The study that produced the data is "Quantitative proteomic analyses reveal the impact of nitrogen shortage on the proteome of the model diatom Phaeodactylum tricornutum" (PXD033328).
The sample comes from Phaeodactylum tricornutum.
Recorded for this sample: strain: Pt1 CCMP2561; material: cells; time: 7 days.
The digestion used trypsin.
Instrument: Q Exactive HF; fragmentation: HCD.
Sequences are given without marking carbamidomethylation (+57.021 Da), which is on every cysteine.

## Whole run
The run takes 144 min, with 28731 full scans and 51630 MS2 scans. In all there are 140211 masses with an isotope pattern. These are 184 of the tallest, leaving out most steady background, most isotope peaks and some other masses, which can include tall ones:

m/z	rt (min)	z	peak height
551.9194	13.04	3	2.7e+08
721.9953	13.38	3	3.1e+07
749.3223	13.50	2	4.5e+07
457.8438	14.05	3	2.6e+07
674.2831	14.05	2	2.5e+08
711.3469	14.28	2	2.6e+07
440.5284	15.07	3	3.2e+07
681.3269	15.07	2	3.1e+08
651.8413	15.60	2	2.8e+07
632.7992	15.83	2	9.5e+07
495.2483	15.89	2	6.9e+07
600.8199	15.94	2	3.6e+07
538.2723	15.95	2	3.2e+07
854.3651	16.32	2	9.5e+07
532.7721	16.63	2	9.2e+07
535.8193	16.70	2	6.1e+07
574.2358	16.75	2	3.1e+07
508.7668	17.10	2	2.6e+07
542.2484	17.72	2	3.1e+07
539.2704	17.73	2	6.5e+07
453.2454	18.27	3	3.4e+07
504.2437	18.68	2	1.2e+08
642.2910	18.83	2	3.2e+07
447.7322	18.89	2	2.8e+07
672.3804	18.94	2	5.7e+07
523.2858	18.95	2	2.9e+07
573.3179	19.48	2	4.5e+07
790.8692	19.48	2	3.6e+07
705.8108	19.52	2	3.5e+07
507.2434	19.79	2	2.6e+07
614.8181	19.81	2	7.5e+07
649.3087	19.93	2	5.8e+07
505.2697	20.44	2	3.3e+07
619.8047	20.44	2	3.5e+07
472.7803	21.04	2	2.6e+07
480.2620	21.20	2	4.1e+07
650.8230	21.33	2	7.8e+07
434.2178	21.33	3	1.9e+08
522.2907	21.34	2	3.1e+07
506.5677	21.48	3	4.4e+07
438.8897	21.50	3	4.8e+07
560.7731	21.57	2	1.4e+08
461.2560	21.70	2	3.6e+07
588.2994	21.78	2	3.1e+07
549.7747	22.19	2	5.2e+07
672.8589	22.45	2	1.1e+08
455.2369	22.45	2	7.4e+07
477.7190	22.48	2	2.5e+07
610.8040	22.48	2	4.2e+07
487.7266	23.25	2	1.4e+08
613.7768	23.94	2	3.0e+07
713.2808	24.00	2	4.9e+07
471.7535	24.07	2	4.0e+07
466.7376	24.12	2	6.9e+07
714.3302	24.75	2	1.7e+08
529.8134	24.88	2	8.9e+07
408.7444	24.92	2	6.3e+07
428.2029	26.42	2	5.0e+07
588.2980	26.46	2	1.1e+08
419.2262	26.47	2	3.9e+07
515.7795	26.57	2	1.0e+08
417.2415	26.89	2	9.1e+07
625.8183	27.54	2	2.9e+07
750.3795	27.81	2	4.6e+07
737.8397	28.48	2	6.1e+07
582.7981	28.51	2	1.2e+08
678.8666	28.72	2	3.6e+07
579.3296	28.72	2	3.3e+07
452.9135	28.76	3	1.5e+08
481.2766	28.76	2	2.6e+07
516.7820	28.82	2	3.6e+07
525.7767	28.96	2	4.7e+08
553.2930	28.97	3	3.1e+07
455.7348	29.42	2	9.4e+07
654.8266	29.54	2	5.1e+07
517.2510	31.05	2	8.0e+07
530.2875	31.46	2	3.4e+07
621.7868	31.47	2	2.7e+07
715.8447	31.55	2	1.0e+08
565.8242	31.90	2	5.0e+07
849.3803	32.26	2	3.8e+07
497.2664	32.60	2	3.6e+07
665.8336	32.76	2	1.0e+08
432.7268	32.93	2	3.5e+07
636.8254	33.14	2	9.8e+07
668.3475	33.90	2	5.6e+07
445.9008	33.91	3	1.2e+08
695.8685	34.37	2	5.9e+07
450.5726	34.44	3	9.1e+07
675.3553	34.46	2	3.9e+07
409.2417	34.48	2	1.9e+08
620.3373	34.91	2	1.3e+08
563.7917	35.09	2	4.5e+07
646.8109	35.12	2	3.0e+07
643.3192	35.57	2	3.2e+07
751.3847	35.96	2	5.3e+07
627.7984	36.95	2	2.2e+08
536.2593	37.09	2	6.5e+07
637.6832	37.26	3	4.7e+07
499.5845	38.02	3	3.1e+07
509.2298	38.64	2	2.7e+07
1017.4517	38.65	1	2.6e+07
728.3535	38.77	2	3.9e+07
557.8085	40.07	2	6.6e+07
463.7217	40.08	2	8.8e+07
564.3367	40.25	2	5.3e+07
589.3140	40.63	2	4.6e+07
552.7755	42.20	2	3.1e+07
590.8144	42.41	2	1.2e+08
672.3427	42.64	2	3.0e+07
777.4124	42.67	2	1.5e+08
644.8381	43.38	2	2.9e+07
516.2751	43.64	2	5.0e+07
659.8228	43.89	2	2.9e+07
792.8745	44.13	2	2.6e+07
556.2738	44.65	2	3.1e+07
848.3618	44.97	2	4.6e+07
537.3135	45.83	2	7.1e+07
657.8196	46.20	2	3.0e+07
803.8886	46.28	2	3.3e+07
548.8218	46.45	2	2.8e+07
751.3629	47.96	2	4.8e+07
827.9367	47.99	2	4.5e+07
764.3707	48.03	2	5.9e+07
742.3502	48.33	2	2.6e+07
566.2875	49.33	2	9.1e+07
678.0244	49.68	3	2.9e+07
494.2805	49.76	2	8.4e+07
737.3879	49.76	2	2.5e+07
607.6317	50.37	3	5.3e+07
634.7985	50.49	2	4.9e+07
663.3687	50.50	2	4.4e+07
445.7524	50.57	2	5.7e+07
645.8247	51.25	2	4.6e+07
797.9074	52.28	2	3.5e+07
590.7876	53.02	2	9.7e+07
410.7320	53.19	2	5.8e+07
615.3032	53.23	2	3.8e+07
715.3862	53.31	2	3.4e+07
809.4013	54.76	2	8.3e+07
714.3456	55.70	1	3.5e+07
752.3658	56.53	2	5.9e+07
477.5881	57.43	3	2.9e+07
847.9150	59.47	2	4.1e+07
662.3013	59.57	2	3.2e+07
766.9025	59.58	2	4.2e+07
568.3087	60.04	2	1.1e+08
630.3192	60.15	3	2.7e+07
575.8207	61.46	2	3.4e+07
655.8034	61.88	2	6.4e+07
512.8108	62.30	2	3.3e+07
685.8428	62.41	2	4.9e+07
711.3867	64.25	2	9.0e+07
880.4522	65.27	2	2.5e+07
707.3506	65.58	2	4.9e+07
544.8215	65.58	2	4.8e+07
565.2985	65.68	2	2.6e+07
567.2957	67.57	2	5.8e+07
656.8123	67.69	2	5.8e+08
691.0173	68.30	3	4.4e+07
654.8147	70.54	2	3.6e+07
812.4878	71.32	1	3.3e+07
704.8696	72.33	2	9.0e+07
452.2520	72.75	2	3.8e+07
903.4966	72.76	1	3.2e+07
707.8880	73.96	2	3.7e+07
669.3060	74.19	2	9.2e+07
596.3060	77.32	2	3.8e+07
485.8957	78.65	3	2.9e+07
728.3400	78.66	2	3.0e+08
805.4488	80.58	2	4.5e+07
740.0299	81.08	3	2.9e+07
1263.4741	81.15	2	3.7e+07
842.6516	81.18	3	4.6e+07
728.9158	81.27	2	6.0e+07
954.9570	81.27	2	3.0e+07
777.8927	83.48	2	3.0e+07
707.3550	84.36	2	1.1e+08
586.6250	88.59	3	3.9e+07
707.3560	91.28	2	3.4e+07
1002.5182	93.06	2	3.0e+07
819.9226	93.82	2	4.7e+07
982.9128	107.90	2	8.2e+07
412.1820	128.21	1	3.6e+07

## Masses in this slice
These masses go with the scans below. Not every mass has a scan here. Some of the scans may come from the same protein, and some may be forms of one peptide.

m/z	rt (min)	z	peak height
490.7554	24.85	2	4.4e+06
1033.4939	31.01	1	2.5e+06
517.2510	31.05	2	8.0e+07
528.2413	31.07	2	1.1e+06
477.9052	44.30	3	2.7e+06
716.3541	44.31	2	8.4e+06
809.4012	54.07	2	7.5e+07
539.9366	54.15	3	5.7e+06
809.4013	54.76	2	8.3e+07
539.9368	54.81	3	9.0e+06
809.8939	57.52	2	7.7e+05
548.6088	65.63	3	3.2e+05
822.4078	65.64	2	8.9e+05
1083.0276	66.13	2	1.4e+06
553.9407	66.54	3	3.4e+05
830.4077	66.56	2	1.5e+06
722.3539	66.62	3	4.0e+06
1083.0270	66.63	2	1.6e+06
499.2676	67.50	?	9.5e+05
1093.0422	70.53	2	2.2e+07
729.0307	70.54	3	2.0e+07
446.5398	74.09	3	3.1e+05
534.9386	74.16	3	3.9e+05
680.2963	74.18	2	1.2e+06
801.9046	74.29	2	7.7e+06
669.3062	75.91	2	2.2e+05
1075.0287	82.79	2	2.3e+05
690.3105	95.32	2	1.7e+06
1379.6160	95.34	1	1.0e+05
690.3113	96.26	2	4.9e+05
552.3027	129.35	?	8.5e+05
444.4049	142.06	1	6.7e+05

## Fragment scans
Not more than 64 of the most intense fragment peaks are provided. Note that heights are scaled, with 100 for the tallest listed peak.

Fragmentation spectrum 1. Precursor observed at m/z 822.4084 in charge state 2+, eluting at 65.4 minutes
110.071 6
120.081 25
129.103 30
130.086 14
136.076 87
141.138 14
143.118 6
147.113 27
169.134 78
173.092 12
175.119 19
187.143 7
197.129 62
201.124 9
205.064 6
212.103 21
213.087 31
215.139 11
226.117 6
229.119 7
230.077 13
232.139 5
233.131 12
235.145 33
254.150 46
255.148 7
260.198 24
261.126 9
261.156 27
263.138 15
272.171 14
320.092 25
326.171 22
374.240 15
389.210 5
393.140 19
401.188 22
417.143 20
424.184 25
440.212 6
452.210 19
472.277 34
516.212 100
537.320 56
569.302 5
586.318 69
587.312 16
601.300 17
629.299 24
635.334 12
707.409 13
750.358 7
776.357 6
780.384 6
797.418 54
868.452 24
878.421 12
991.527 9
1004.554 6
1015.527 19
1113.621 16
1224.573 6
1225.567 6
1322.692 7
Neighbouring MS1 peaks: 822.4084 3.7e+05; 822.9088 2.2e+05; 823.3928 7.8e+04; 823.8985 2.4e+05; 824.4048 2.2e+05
ID: [+42.0106]-VAGMDLFAPNPDINK
Confidence in the match: 99%
Protein: Uncharacterized protein (PTTT1_LOCUS38494, A0A8J9X6N9)
Ion assignments: imm F (120.081), y1-H2O (129.103), y1-NH3 (130.086), y1 (147.113), y2 (261.156), internal PDI (326.171), y3 (374.240), b4 (401.188), internal PNPD (424.184), internal NPDI (440.212), b5 (516.212), y5-NH3 (569.302), y5 (586.318), a6 (601.300), b6 (629.299), b7 (776.357), y7-NH3 (780.384), y7 (797.418), y8 (868.452), y9 (1015.527)

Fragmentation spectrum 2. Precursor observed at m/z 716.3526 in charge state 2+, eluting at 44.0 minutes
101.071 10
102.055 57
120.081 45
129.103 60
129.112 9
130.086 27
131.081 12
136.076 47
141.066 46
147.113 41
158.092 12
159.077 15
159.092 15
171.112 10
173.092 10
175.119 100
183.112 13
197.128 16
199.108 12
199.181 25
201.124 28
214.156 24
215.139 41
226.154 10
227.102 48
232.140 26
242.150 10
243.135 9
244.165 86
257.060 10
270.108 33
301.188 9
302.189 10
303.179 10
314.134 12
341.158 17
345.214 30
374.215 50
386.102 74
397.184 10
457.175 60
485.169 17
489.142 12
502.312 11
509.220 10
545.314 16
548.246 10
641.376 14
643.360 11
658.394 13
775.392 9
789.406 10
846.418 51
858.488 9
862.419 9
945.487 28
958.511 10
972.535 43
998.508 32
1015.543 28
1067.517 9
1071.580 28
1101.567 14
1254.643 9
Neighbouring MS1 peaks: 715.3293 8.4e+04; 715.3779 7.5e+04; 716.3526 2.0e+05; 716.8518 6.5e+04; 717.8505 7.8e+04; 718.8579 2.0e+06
ID: GTEEGGGWLK[+43.0058]AAGR
Confidence in the match: 90%
Protein: Uncharacterized protein (PTTT1_LOCUS38494, A0A8J9X6N9)
Ion assignments: imm E (102.055), imm R (129.112), a2 (131.081), b2-H2O (141.066), y1-NH3 (158.092), b2 (159.077), imm W (159.092), y1 (175.119), y2 (232.140), b3-H2O (270.108), y3 (303.179), y4 (374.215), y5 (545.314), y6-NH3 (641.376), y6 (658.394), y9 (958.511), y10-NH3 (998.508), y10 (1015.543)

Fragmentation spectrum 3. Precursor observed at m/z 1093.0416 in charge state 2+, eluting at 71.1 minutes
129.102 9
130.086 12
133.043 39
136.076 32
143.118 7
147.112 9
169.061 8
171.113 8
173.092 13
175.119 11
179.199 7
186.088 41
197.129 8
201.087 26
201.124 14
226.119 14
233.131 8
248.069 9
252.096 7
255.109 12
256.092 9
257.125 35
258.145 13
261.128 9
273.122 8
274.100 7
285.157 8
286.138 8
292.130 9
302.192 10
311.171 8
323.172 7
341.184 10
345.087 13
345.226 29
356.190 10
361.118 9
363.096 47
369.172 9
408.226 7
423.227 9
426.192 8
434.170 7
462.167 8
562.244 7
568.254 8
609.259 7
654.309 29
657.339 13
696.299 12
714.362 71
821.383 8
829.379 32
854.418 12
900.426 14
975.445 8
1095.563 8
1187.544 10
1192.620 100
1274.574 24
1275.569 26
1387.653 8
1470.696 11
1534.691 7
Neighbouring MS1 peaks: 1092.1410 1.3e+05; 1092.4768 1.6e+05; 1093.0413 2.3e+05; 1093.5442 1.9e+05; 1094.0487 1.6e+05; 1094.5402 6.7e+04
ID: QGSIGSNSYVPAGLSLSEYQK
Confidence in the match: 90%
Protein: Uncharacterized protein (PTTT1_LOCUS38494, A0A8J9X6N9)
Ion assignments: y1-H2O (129.102), y1-NH3 (130.086), imm Y (136.076), y1 (147.112), b2-NH3 (169.061), b2 (186.088), internal PAG (226.119), b3-H2O (255.109), b3-NH3 (256.092), y2-NH3 (258.145), b3 (273.122), b4-NH3 (369.172), b5-NH3 (426.192), y5 (654.309), y7 (854.418), b10-H2O (975.445), y10 (1095.563), y11 (1192.620)

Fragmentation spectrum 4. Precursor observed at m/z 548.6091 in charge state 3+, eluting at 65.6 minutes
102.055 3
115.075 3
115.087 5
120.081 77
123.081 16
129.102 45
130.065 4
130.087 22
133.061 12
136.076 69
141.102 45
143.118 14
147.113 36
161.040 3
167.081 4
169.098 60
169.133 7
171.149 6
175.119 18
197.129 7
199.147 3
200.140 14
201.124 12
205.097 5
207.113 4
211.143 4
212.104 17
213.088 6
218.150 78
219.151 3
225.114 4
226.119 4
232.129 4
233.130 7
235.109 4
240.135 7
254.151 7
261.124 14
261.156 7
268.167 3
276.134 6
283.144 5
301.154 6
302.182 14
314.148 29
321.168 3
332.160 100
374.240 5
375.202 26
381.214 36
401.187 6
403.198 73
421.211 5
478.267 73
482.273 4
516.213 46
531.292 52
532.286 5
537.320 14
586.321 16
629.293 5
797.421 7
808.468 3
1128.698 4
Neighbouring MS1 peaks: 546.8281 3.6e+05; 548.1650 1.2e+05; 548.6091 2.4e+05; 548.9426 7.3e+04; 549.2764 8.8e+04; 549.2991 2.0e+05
Same neutral mass as scan 1, in a different charge state and at about the same time. Recurring here: that scan's b4, b5, b6, y1, y2, y3, y5 and y7.
ID: [+42.0106]-VAGMDLFAPNPDINK
Confidence in the match: 99%
Protein: Uncharacterized protein (PTTT1_LOCUS38494, A0A8J9X6N9)
Ion assignments: imm F (120.081), y1-H2O (129.102), y1-NH3 (130.087), y1 (147.113), y2 (261.156), y3 (374.240), b4 (401.187), b5 (516.213), y5 (586.321), b6 (629.293), y7 (797.421)

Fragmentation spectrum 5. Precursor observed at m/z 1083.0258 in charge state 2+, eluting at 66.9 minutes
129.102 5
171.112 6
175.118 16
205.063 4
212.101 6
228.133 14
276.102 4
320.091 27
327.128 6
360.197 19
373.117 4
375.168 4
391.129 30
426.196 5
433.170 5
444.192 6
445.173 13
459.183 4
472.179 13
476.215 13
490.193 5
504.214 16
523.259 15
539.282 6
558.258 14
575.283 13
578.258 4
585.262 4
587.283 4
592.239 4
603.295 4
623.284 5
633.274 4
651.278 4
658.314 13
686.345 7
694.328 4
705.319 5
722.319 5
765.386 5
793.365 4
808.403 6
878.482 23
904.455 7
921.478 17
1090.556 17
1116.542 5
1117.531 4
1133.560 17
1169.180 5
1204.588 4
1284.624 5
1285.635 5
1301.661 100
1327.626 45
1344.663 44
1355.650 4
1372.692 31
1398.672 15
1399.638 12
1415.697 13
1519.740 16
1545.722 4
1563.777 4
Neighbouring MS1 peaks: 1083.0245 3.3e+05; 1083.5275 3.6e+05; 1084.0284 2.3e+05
ID: unidentified

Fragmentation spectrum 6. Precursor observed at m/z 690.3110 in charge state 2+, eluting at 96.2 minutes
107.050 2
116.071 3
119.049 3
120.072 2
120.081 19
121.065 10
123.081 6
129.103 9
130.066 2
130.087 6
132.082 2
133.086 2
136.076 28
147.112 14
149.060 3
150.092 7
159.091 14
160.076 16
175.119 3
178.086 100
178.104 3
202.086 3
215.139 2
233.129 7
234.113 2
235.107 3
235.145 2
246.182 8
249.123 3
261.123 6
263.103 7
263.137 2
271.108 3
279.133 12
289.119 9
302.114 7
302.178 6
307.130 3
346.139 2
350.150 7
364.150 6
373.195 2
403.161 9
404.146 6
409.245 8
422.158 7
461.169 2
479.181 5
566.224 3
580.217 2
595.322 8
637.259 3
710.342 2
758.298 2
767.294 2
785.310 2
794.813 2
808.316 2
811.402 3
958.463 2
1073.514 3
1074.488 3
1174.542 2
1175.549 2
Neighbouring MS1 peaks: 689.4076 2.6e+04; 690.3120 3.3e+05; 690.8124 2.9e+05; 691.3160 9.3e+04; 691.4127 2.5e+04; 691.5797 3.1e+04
ID: [+42.0106]-YTDFTDWYVK
Confidence in the match: 90%
Protein: Uncharacterized protein (PTTT1_LOCUS38494, A0A8J9X6N9)
Ion assignments: imm F (120.081), y1-H2O (129.103), y1-NH3 (130.087), imm Y (136.076), y1 (147.112), imm W (159.091), a1 (178.086), internal DF-CO (235.107), internal YV-CO (235.145), y2 (246.182), internal FT (249.123), internal DF (263.103), internal YV (263.137), a2 (279.133), b2-H2O (289.119), internal DW (302.114), b2 (307.130), internal TDF-H2O (346.139), internal WY (350.150), internal TDF (364.150), internal TDW (403.161), b3-H2O (404.146), y3 (409.245), b3 (422.158), internal DFTD (479.181), internal TDWY (566.224), y4 (595.322), y5 (710.342), b6-H2O (767.294), b6 (785.310), y6 (811.402), y7 (958.463), y8 (1073.514), y9 (1174.542), y9 isotope (1175.549)

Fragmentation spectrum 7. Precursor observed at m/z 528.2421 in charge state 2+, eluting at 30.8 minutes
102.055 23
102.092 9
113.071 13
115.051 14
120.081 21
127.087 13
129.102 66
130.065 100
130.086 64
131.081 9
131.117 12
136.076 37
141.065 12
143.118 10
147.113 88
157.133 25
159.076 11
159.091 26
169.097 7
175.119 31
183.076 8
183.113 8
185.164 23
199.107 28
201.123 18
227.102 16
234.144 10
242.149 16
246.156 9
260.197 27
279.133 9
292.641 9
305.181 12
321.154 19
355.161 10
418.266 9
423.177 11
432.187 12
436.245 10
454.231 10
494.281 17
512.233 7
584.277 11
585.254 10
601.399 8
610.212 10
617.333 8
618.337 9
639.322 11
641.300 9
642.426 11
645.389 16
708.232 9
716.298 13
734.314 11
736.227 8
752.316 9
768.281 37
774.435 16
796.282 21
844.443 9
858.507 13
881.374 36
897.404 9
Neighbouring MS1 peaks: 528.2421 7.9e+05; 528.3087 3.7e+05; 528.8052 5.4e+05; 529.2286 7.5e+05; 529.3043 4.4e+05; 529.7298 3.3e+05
ID: GTEEGGGWLK, carrying a sodium ion in place of a proton (+21.982 Da) at an undetermined site
Confidence in the match: 90%
Protein: Uncharacterized protein (PTTT1_LOCUS38494, A0A8J9X6N9)
Ion assignments: imm E (102.055), y1-H2O (129.102), y1-NH3 (130.086), a2 (131.081), b2-H2O (141.065), y1 (147.113), b2 (159.076), imm W (159.091), y2 (260.197), b7 (610.212), y6 (617.333), b8 (796.282), y8 (897.404)

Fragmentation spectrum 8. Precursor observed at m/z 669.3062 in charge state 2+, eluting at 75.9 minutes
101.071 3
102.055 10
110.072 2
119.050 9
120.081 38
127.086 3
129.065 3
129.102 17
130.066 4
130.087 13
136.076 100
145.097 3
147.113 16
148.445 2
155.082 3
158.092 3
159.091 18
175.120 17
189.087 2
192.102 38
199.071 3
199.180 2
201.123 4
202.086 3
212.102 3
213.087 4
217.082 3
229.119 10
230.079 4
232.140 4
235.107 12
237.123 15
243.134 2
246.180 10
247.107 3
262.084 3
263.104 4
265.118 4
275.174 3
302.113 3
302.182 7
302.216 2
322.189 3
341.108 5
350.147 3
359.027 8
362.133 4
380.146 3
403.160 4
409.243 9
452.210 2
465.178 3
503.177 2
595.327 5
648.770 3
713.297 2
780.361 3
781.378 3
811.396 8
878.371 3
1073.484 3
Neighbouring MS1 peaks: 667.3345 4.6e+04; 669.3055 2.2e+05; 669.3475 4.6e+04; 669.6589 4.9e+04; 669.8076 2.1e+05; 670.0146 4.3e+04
Compared with scan 6, the neutral mass is about 42.01 Da lighter. Shared peaks include scan 6's y1, y2, y3, y4 and y6. Shifted by that mass: that scan's b2 to 265.118, b3 to 380.146.
ID: YTDFTDWYVK
Confidence in the match: 99%
Protein: Uncharacterized protein (PTTT1_LOCUS38494, A0A8J9X6N9)
Ion assignments: imm F (120.081), y1-H2O (129.102), y1-NH3 (130.087), imm Y (136.076), y1 (147.113), imm W (159.091), internal TD-CO (189.087), internal TD-H2O (199.071), internal TD (217.082), internal DF-CO (235.107), a2 (237.123), y2 (246.180), b2-H2O (247.107), internal DF (263.104), b2 (265.118), internal DW (302.113), internal WY (350.147), b3-H2O (362.133), b3 (380.146), internal TDW (403.160), y3 (409.243), internal DWY (465.178), y4 (595.327), y6 (811.396), y8 (1073.484)

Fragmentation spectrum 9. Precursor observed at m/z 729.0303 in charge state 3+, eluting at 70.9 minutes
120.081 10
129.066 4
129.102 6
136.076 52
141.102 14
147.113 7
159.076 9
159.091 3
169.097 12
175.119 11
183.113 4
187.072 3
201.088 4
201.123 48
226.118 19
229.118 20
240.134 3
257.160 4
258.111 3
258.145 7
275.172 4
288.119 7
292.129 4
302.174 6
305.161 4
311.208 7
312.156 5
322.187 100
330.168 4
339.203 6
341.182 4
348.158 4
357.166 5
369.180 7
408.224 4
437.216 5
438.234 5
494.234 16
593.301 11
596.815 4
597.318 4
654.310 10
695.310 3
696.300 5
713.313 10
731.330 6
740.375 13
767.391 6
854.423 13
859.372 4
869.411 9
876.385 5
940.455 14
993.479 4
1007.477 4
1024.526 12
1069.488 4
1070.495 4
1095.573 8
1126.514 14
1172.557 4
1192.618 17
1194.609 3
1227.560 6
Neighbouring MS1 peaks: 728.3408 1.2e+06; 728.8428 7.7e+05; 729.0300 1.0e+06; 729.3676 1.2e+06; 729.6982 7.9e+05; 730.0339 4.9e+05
The same neutral mass as scan 3, at another charge and at about the same time. Recurring here: scan 3's y1, y5, y7, y10 and y11.
ID: QGSIGSNSYVPAGLSLSEYQK
Confidence in the match: 99%
Protein: Uncharacterized protein (PTTT1_LOCUS38494, A0A8J9X6N9)
Ion assignments: y1-H2O (129.102), imm Y (136.076), y1 (147.113), internal PAG (226.118), y2-H2O (257.160), y2-NH3 (258.145), y2 (275.172), internal LSE-H2O (312.156), internal LSE (330.168), internal PAGL (339.203), b4-NH3 (369.180), y3 (438.234), y11++ (596.815), y11++ isotope (597.318), y5 (654.310), b8-H2O (713.313), b8 (731.330), y6 (767.391), y7 (854.423), b9-H2O (876.385), y9 (1024.526), y10 (1095.573), y11 (1192.618)

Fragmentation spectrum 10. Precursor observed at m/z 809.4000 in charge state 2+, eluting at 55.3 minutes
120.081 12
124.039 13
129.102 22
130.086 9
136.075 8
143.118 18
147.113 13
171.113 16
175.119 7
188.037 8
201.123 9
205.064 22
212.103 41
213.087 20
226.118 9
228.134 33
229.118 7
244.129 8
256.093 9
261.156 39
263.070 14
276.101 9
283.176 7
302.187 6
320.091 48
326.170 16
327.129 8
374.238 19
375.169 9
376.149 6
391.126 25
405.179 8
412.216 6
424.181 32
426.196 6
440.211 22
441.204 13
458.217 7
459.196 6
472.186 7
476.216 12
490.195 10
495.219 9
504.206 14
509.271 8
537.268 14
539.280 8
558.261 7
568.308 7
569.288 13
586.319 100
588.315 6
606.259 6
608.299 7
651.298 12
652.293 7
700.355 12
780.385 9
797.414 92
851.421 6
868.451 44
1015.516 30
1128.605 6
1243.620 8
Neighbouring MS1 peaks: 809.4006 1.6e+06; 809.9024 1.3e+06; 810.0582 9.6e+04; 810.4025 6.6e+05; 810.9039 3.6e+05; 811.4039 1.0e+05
Against scan 1, this peptide measures about 26.02 Da lighter. The peaks in common include scan 1's y1, y2, y3, y5, y7, y8 and y9. Moved by the same mass: that scan's b4 to 375.169, b5 to 490.195.
ID: VAGM[+15.9949]DLFAPNPDINK
Confidence in the match: 99%
Protein: Uncharacterized protein (PTTT1_LOCUS38494, A0A8J9X6N9)
Ion assignments: imm F (120.081), y1-H2O (129.102), y1-NH3 (130.086), a2 (143.118), y1 (147.113), b2 (171.113), internal DL-CO (201.123), internal GM[+15.9949] (205.064), internal PN (212.103), internal PD (213.087), b3 (228.134), internal DL (229.118), y2-NH3 (244.129), y2 (261.156), internal M[+15.9949]D (263.070), internal AGM[+15.9949] (276.101), internal GM[+15.9949]D (320.091), internal PDI (326.170), internal NPD (327.129), y3 (374.238), b4 (375.169), internal AGM[+15.9949]D (391.126), internal PNPD (424.181), b5-CH4SO (426.196), internal NPDI (440.211), b5-H2O (472.186), b5 (490.195), internal PNPDI (537.268), b6-CH4SO (539.280), y5-H2O (568.308), y5-NH3 (569.288), y5 (586.319), y6 (700.355), y7-NH3 (780.385), y7 (797.414), y8-NH3 (851.421), y8 (868.451), y9 (1015.516), y10 (1128.605), y11 (1243.620)

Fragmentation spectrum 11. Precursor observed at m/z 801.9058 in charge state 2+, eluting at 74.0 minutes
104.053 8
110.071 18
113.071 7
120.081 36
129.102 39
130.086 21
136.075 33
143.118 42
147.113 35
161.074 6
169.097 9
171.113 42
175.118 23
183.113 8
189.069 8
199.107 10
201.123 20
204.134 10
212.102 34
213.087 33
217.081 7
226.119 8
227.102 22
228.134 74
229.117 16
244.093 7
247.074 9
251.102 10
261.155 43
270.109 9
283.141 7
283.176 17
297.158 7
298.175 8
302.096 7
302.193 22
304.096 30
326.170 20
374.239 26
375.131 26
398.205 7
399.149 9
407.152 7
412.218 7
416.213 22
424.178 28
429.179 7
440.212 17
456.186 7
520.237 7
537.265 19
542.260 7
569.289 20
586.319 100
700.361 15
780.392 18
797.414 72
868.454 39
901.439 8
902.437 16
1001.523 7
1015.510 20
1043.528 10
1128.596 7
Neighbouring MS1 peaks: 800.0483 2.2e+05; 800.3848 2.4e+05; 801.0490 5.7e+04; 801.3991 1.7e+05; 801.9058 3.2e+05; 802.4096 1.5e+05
ID: VAGMDLFAPNPDINK as its M+1 isotope
Confidence in the match: 99%
Protein: Uncharacterized protein (PTTT1_LOCUS38494, A0A8J9X6N9)
Ion assignments: imm M (104.053), imm F (120.081), y1-H2O (129.102), y1-NH3 (130.086), a2 (143.118), y1 (147.113), internal GM-CO (161.074), internal AP (169.097), b2 (171.113), internal GM (189.069), internal DL-CO (201.123), internal PN (212.102), internal PD (213.087), b3 (228.134), internal DL (229.117), internal MD (247.074), y2 (261.155), internal APN (283.141), internal GMD (304.096), internal PDI (326.170), y3 (374.239), internal AGMD (375.131), internal NPDI (440.212), b5-H2O (456.186), internal PNPDI (537.265), y5-NH3 (569.289), y5 (586.319), y6 (700.361), y7-NH3 (780.392), y7 (797.414), y8 (868.454), b9 (902.437), y9 (1015.510), y10 (1128.596)

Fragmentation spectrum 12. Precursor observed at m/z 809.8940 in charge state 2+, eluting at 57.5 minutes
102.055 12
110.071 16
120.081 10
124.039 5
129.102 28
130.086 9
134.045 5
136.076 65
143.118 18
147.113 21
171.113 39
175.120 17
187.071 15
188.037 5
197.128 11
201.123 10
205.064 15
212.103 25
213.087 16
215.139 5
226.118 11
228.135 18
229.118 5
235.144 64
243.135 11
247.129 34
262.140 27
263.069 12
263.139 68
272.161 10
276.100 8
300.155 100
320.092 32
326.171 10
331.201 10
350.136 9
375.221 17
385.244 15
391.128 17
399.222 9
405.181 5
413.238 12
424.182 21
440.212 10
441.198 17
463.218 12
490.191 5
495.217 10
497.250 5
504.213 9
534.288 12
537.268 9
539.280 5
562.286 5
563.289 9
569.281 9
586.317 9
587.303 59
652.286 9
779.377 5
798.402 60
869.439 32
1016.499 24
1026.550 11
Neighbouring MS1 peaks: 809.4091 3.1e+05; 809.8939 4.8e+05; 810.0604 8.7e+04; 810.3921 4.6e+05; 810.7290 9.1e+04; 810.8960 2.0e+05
Compared with scan 10, this peptide measures about 0.99 Da heavier. Recurring here: scan 10's b2, b3, b5 and y1. Moved by the same mass: that scan's y2 to 262.140, y3 to 375.221, y5 to 587.303, y7 to 798.402, y8 to 869.439.
ID: VAGM[+15.9949]DLFAPNPDIN[+0.9840]K
Confidence in the match: 99%
Protein: Uncharacterized protein (PTTT1_LOCUS38494, A0A8J9X6N9)
Ion assignments: imm F (120.081), y1-H2O (129.102), y1-NH3 (130.086), a2 (143.118), y1 (147.113), b2 (171.113), b3 (228.135), y2 (262.140), internal AGM[+15.9949] (276.100), internal GM[+15.9949]D (320.092), internal PDI (326.171), y3 (375.221), internal AGM[+15.9949]D (391.128), internal PNPD (424.182), internal NPDI (440.212), internal PDIN[+0.9840] (441.198), b5 (490.191), internal PNPDI (537.268), b6-CH4SO (539.280), y5 (587.303), y7 (798.402), y8 (869.439), y9 (1016.499)

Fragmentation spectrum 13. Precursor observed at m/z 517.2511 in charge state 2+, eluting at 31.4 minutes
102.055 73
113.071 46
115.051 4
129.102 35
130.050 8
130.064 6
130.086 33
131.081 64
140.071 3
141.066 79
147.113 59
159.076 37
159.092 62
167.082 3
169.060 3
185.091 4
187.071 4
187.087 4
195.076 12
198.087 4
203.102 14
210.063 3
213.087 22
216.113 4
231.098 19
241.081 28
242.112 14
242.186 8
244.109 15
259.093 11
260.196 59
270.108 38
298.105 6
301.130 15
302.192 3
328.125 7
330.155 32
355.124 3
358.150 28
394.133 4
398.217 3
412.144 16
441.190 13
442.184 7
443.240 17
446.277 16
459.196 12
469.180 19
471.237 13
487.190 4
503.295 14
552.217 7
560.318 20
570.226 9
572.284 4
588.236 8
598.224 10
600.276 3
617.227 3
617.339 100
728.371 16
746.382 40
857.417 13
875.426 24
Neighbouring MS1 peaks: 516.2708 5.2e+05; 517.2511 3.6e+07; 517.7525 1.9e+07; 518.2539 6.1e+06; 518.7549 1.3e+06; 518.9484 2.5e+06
Relative to scan 7, this peptide measures about 21.98 Da lighter. The peaks in common include that scan's b2, y1, y2 and y6. Shifted by that mass: that scan's y8 to 875.426.
ID: GTEEGGGWLK
Confidence in the match: 99%
Protein: Uncharacterized protein (PTTT1_LOCUS38494, A0A8J9X6N9)
Ion assignments: imm E (102.055), internal GG (115.051), y1-H2O (129.102), y1-NH3 (130.086), a2 (131.081), b2-H2O (141.066), y1 (147.113), b2 (159.076), imm W (159.092), internal EG-H2O (169.060), internal EG (187.071), internal TE-CO (203.102), internal TE-H2O (213.087), internal GW-CO (216.113), internal TE (231.098), internal EE-H2O (241.081), y2-H2O (242.186), internal GW (244.109), internal EE (259.093), y2 (260.196), b3-H2O (270.108), internal GGW (301.130), internal GGGW (358.150), y3 (446.277), y4 (503.295), y5 (560.318), y6 (617.339), y7-H2O (728.371), y7 (746.382), y8-H2O (857.417), y8 (875.426)

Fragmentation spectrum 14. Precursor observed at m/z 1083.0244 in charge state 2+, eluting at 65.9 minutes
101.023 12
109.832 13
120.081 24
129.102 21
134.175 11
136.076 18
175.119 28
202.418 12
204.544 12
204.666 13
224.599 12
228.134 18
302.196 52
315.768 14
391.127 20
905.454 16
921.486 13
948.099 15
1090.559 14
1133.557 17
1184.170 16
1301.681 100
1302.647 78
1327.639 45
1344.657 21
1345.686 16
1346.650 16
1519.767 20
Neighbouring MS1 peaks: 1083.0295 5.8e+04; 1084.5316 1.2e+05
ID: VAGM[+15.9949]DLFAPNPDINK[+43.0058]YGQR
Confidence in the match: 30%
Protein: Uncharacterized protein (PTTT1_LOCUS38494, A0A8J9X6N9), if the peptide is right
Ion assignments: imm F (120.081), imm Y (136.076), y1 (175.119), b3 (228.134), internal AGM[+15.9949]D (391.127), y7 (921.486), y9 (1133.557), y11-NH3 (1327.639), y11 (1344.657)

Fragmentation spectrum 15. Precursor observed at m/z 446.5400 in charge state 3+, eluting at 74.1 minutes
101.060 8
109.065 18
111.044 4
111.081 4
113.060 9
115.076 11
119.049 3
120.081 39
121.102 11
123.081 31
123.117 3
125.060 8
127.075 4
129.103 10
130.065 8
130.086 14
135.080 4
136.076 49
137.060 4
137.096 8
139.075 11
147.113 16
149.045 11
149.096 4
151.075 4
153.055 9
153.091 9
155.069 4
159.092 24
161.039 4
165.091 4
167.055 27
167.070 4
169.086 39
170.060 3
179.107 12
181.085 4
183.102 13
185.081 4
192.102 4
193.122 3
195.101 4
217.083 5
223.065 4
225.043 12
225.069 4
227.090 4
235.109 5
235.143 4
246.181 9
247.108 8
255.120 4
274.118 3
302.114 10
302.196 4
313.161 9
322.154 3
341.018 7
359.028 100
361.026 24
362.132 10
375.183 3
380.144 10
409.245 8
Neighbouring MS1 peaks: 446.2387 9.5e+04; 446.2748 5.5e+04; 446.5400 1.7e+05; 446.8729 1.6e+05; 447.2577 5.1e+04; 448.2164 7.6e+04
Same neutral mass as scan 8, in a different charge state, but 2 min earlier. The peaks in common include scan 8's b3, y1, y2 and y3.
ID: YTDFTDWYVK
Confidence in the match: 90%
Protein: Uncharacterized protein (PTTT1_LOCUS38494, A0A8J9X6N9)
Ion assignments: imm F (120.081), y1-H2O (129.103), y1-NH3 (130.086), imm Y (136.076), y1 (147.113), imm W (159.092), y2 (246.181), b2-H2O (247.108), b3-H2O (362.132), b3 (380.144), y3 (409.245)

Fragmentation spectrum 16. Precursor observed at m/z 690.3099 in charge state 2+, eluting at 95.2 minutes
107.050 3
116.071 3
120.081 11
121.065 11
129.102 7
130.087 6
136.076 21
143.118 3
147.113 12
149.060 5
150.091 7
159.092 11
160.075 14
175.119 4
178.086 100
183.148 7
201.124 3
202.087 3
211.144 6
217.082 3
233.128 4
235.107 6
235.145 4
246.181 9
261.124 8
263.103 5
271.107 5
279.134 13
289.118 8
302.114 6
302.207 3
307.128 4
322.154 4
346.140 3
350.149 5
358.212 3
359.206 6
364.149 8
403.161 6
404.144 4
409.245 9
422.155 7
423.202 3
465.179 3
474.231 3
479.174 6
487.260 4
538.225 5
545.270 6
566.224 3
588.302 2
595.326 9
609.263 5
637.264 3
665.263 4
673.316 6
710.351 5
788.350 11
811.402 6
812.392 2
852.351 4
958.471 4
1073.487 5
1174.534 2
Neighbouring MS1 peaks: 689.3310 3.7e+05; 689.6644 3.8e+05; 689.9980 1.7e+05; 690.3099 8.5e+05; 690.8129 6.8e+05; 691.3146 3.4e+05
Same precursor as scan 6. The peaks in common include that scan's y1, y2, y3, y4, y5, y6, y7 and y9.
ID: [+42.0106]-YTDFTDWYVK
Confidence in the match: 85%
Protein: Uncharacterized protein (PTTT1_LOCUS38494, A0A8J9X6N9)
Ion assignments: imm F (120.081), y1-H2O (129.102), y1-NH3 (130.087), imm Y (136.076), y1 (147.113), imm W (159.092), a1 (178.086), internal TD (217.082), internal DF-CO (235.107), y2 (246.181), internal DF (263.103), a2 (279.134), b2-H2O (289.118), internal DW (302.114), b2 (307.128), internal WY-CO (322.154), internal TDF-H2O (346.140), internal WY (350.149), internal TDF (364.149), internal TDW (403.161), b3-H2O (404.144), y3 (409.245), b3 (422.155), internal DWY (465.179), internal DFTD (479.174), internal TDWY (566.224), y4 (595.326), y5 (710.351), y6 (811.402), y7 (958.471), y8 (1073.487), y9 (1174.534)

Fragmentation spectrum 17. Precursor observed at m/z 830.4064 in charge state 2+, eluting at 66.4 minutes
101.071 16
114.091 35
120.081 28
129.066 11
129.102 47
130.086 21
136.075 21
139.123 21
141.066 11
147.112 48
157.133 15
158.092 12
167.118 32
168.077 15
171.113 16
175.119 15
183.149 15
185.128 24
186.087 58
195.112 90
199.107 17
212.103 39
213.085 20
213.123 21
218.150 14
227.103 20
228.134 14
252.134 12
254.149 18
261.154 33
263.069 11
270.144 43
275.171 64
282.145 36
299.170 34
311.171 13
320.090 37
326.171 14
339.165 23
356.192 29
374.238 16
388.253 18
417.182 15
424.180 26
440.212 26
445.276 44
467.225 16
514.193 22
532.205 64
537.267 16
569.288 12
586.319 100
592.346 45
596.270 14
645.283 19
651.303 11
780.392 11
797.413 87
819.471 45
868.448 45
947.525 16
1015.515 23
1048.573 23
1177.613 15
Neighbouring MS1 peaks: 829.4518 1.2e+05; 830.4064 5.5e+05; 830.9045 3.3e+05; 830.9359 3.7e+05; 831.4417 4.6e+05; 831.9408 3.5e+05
Relative to scan 4, the neutral mass is about 15.99 Da heavier. The peaks in common include scan 4's y1, y2, y3, y5 and y7. Moved by the same mass: that scan's b4 to 417.182, b5 to 532.205, b6 to 645.283.
ID: [+42.0106]-VAGM[+15.9949]DLFAPNPDINK
Confidence in the match: 99%
Protein: Uncharacterized protein (PTTT1_LOCUS38494, A0A8J9X6N9)
Ion assignments: internal AG-CO (101.071), a1 (114.091), imm F (120.081), internal AG (129.066), y1-H2O (129.102), y1-NH3 (130.086), y1 (147.112), a2 (185.128), b2-H2O (195.112), internal PN (212.103), internal PD (213.085), b2 (213.123), internal IN (228.134), b3-H2O (252.134), y2 (261.154), internal M[+15.9949]D (263.069), b3 (270.144), internal GM[+15.9949]D (320.090), internal PDI (326.171), y3 (374.238), b4 (417.182), internal PNPD (424.180), internal NPDI (440.212), b5-H2O (514.193), b5 (532.205), internal PNPDI (537.267), y5-NH3 (569.288), y5 (586.319), b6 (645.283), internal PNPDIN (651.303), y7-NH3 (780.392), y7 (797.413), y8 (868.448), y9 (1015.515)

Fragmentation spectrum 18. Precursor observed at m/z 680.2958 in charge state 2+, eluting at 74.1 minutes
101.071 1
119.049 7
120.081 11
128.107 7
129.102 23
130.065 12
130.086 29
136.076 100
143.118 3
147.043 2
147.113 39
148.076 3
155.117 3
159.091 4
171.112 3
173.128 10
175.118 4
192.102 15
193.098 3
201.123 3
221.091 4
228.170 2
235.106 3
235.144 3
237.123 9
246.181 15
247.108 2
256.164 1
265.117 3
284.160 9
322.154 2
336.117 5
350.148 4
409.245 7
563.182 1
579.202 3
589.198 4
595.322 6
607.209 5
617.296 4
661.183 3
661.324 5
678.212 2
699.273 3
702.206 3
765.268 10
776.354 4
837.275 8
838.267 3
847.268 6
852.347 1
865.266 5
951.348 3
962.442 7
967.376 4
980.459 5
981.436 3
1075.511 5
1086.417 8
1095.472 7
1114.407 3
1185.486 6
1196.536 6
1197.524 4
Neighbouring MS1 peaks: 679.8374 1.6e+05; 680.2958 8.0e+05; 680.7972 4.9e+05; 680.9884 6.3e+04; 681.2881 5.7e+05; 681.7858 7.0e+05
Relative to scan 15, the neutral mass is about 21.98 Da heavier. Shared peaks include that scan's y1, y2 and y3.
ID: YTDFTDWYVK, carrying a sodium ion in place of a proton (+21.982 Da) at an undetermined site
Confidence in the match: 90%
Protein: Uncharacterized protein (PTTT1_LOCUS38494, A0A8J9X6N9)
Ion assignments: imm F (120.081), y1-H2O (129.102), y1-NH3 (130.086), imm Y (136.076), y1 (147.113), imm W (159.091), y2-H2O (228.170), a2 (237.123), y2 (246.181), b2-H2O (247.108), b2 (265.117), internal WY-CO (322.154), internal WY (350.148), y3 (409.245), y4 (595.322), b6 (765.268), b7 (951.348), y7-H2O (962.442), a8 (1086.417), y8 (1095.472), b8 (1114.407)

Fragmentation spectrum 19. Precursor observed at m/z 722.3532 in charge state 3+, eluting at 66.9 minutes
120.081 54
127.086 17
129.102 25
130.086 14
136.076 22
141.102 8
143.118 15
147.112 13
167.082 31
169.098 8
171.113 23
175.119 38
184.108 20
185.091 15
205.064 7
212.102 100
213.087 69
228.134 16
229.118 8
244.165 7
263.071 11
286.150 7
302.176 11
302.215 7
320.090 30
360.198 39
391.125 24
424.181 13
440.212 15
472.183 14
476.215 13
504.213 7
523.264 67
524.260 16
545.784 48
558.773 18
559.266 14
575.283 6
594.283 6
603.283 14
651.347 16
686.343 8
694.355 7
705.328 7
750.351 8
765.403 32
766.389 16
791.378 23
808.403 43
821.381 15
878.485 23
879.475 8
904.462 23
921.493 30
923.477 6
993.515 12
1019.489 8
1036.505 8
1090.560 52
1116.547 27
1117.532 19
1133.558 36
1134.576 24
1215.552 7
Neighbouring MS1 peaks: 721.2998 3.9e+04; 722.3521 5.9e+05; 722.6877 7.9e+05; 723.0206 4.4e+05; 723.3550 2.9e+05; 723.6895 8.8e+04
Compared with scan 10, the neutral mass is about 547.25 Da heavier. The peaks in common include that scan's b2 and b3. Shifted by that mass: that scan's y1 to 694.355 (y5 here), y2 to 808.403 (y6 here), y3 to 921.493 (y7 here), y5 to 1133.558 (y9 here).
ID: VAGM[+15.9949]DLFAPNPDINK[+43.0058]YGQR
Confidence in the match: 90%
Protein: Uncharacterized protein (PTTT1_LOCUS38494, A0A8J9X6N9)
Ion assignments: imm F (120.081), imm Y (136.076), internal AP-CO (141.102), a2 (143.118), internal AP (169.098), b2 (171.113), y1 (175.119), internal PN-CO (184.108), internal PD-CO (185.091), internal GM[+15.9949] (205.064), internal PN (212.102), internal PD (213.087), b3 (228.134), internal DL (229.118), internal M[+15.9949]D (263.071), y2-NH3 (286.150), internal GM[+15.9949]D (320.090), y3 (360.198), internal AGM[+15.9949]D (391.125), internal PNPD (424.181), internal NPDI (440.212), b5-H2O (472.183), y4 (523.264), y9-NH3++ (558.773), a6 (575.283), b6 (603.283), y5 (694.355), b7 (750.351), y6-NH3 (791.378), y6 (808.403), b8 (821.381), y7-NH3 (904.462), y7 (921.493), y8-NH3 (1019.489), y8 (1036.505), y9-NH3 (1116.547), y9 (1133.558)

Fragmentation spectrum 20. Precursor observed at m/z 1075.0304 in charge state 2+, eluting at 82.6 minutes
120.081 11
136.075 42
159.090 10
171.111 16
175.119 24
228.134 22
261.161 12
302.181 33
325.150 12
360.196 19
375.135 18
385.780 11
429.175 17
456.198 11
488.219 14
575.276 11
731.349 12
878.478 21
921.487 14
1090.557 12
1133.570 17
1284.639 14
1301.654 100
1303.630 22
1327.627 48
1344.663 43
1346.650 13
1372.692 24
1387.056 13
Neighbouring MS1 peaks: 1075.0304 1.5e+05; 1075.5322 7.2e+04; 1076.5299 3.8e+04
ID: no peptide assigned

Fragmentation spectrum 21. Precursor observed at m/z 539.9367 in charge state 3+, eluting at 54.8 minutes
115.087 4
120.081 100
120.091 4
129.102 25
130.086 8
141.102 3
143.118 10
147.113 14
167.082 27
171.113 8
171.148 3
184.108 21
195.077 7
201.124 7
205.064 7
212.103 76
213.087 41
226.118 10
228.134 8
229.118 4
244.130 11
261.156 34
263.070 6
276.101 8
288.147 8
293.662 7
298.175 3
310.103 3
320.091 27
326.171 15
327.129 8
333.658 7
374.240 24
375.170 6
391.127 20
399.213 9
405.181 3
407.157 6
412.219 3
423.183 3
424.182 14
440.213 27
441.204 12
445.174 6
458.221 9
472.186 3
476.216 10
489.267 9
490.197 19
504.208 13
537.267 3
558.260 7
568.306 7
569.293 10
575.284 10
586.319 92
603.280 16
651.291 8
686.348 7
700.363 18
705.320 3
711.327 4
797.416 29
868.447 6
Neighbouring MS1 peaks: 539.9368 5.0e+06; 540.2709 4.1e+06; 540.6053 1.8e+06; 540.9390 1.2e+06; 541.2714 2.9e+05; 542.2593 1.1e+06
Same neutral mass as scan 10, in a different charge state. The peaks in common include scan 10's b5, y1, y2, y3, y5, y6, y7 and y8.
ID: VAGM[+15.9949]DLFAPNPDINK
Confidence in the match: 99%
Protein: Uncharacterized protein (PTTT1_LOCUS38494, A0A8J9X6N9)
Ion assignments: imm F (120.081), y1-H2O (129.102), y1-NH3 (130.086), a2 (143.118), y1 (147.113), b2 (171.113), internal PN-CO (184.108), internal DL-CO (201.124), internal GM[+15.9949] (205.064), internal PN (212.103), internal PD (213.087), b3 (228.134), internal DL (229.118), y2-NH3 (244.130), y2 (261.156), internal M[+15.9949]D (263.070), internal AGM[+15.9949] (276.101), y5++ (293.662), internal GM[+15.9949]D (320.091), internal PDI (326.171), internal NPD (327.129), y3 (374.240), b4 (375.170), internal AGM[+15.9949]D (391.127), y7++ (399.213), internal PNPD (424.182), internal NPDI (440.213), b5-H2O (472.186), y4 (489.267), b5 (490.197), internal PNPDI (537.267), y5-H2O (568.306), y5-NH3 (569.293), a6 (575.284), y5 (586.319), b6 (603.280), b7-CH4SO (686.348), y6 (700.363), y7 (797.416), y8 (868.447)

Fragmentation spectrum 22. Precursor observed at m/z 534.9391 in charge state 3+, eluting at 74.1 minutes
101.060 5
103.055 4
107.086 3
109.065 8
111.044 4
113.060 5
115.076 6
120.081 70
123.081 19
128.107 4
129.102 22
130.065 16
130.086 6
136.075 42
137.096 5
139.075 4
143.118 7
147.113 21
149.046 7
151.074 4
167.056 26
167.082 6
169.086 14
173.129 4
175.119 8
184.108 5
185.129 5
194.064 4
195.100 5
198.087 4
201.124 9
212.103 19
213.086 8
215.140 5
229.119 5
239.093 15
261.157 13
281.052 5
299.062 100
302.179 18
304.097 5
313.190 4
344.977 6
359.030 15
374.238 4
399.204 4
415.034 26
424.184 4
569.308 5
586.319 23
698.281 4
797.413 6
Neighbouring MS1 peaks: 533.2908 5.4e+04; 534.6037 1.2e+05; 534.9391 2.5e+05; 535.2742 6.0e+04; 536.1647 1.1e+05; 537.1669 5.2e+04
ID: VAGMDLFAPNPDINK as its M+1 isotope
Confidence in the match: 85%
Protein: Uncharacterized protein (PTTT1_LOCUS38494, A0A8J9X6N9)
Ion assignments: imm F (120.081), y1-H2O (129.102), y1-NH3 (130.086), a2 (143.118), y1 (147.113), y2 (261.157), internal GMD (304.097), y3 (374.238), y7++ (399.204), internal PNPD (424.184), y5 (586.319), y7 (797.413)

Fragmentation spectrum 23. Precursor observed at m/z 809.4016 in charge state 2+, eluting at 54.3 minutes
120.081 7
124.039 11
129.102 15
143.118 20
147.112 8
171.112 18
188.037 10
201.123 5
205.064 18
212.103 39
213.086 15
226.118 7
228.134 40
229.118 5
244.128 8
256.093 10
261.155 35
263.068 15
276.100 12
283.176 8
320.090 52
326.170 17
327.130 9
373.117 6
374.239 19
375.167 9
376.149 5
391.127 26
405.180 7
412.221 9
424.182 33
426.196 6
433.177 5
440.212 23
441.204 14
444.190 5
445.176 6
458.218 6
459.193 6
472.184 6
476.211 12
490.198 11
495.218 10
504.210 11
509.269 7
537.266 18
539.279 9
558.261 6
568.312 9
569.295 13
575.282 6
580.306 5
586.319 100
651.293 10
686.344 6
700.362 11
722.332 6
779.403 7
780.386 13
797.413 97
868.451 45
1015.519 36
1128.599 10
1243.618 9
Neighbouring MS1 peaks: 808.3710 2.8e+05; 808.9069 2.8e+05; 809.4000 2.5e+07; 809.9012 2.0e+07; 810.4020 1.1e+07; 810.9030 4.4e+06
Same neutral mass as scan 21, in a different charge state. Shared peaks include scan 21's b5, y1, y2, y3, y5, y6, y7 and y8.
ID: VAGM[+15.9949]DLFAPNPDINK
Confidence in the match: 99%
Protein: Uncharacterized protein (PTTT1_LOCUS38494, A0A8J9X6N9)
Ion assignments: imm F (120.081), y1-H2O (129.102), a2 (143.118), y1 (147.112), b2 (171.112), internal DL-CO (201.123), internal GM[+15.9949] (205.064), internal PN (212.103), internal PD (213.086), b3 (228.134), internal DL (229.118), y2-NH3 (244.128), y2 (261.155), internal M[+15.9949]D (263.068), internal AGM[+15.9949] (276.100), internal GM[+15.9949]D (320.090), internal PDI (326.170), internal NPD (327.130), y3 (374.239), b4 (375.167), internal AGM[+15.9949]D (391.127), internal PNPD (424.182), b5-CH4SO (426.196), internal GM[+15.9949]DL (433.177), internal NPDI (440.212), b5-H2O (472.184), b5 (490.198), internal PNPDI (537.266), b6-CH4SO (539.279), y5-H2O (568.312), y5-NH3 (569.295), y5 (586.319), y6 (700.362), y7-H2O (779.403), y7-NH3 (780.386), y7 (797.413), y8 (868.451), y9 (1015.519), y10 (1128.599), y11 (1243.618)

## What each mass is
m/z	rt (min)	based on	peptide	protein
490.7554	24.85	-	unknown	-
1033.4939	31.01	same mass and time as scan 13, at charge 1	GTEEGGGWLK	Uncharacterized protein (A0A8J9X6N9)
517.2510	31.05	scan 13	GTEEGGGWLK	Uncharacterized protein (A0A8J9X6N9)
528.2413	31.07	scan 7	GTEEGGGWLK with a sodium ion in place of a proton (+21.982 Da); the site is not settled	Uncharacterized protein (A0A8J9X6N9)
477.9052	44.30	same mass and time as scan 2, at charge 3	GTEEGGGWLK[+43.0058]AAGR	Uncharacterized protein (A0A8J9X6N9)
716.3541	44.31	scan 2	GTEEGGGWLK[+43.0058]AAGR	Uncharacterized protein (A0A8J9X6N9)
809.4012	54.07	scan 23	VAGM[+15.9949]DLFAPNPDINK	Uncharacterized protein (A0A8J9X6N9)
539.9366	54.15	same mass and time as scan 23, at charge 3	VAGM[+15.9949]DLFAPNPDINK	Uncharacterized protein (A0A8J9X6N9)
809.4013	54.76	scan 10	VAGM[+15.9949]DLFAPNPDINK	Uncharacterized protein (A0A8J9X6N9)
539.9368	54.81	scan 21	VAGM[+15.9949]DLFAPNPDINK	Uncharacterized protein (A0A8J9X6N9)
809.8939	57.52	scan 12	VAGM[+15.9949]DLFAPNPDIN[+0.9840]K	Uncharacterized protein (A0A8J9X6N9)
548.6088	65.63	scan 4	[+42.0106]-VAGMDLFAPNPDINK	Uncharacterized protein (A0A8J9X6N9)
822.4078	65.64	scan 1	[+42.0106]-VAGMDLFAPNPDINK	Uncharacterized protein (A0A8J9X6N9)
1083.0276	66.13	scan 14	VAGM[+15.9949]DLFAPNPDINK[+43.0058]YGQR (only a guess)	Uncharacterized protein (A0A8J9X6N9), if the peptide is right
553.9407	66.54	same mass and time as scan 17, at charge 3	[+42.0106]-VAGM[+15.9949]DLFAPNPDINK	Uncharacterized protein (A0A8J9X6N9)
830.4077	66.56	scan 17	[+42.0106]-VAGM[+15.9949]DLFAPNPDINK	Uncharacterized protein (A0A8J9X6N9)
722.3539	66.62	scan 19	VAGM[+15.9949]DLFAPNPDINK[+43.0058]YGQR	Uncharacterized protein (A0A8J9X6N9)
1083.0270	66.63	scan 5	unknown	-
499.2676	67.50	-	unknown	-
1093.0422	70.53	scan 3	QGSIGSNSYVPAGLSLSEYQK	Uncharacterized protein (A0A8J9X6N9)
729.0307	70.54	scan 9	QGSIGSNSYVPAGLSLSEYQK	Uncharacterized protein (A0A8J9X6N9)
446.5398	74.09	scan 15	YTDFTDWYVK	Uncharacterized protein (A0A8J9X6N9)
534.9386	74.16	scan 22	VAGMDLFAPNPDINK as its M+1 isotope	Uncharacterized protein (A0A8J9X6N9)
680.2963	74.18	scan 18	YTDFTDWYVK plus a sodium ion in place of a proton (+21.982 Da), site not determined	Uncharacterized protein (A0A8J9X6N9)
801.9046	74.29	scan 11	VAGMDLFAPNPDINK as its M+1 isotope	Uncharacterized protein (A0A8J9X6N9)
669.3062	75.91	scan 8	YTDFTDWYVK	Uncharacterized protein (A0A8J9X6N9)
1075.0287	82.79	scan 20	unknown	-
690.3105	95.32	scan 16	[+42.0106]-YTDFTDWYVK	Uncharacterized protein (A0A8J9X6N9)
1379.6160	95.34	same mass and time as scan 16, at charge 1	[+42.0106]-YTDFTDWYVK	Uncharacterized protein (A0A8J9X6N9)
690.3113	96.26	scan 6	[+42.0106]-YTDFTDWYVK	Uncharacterized protein (A0A8J9X6N9)
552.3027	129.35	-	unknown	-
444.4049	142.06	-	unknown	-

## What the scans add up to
- Scans 1, 2, 3, 4, 6, 7, 8, 9, 10, 11, 12, 13, 15, 16, 17, 18, 19, 21, 22 and 23: 6 peptides of Uncharacterized protein (PTTT1_LOCUS38494, A0A8J9X6N9). These scans cover residues 1-19, 25-45, 68-77 and 79-92 of its 126 residues. Scan 14 may belong here too.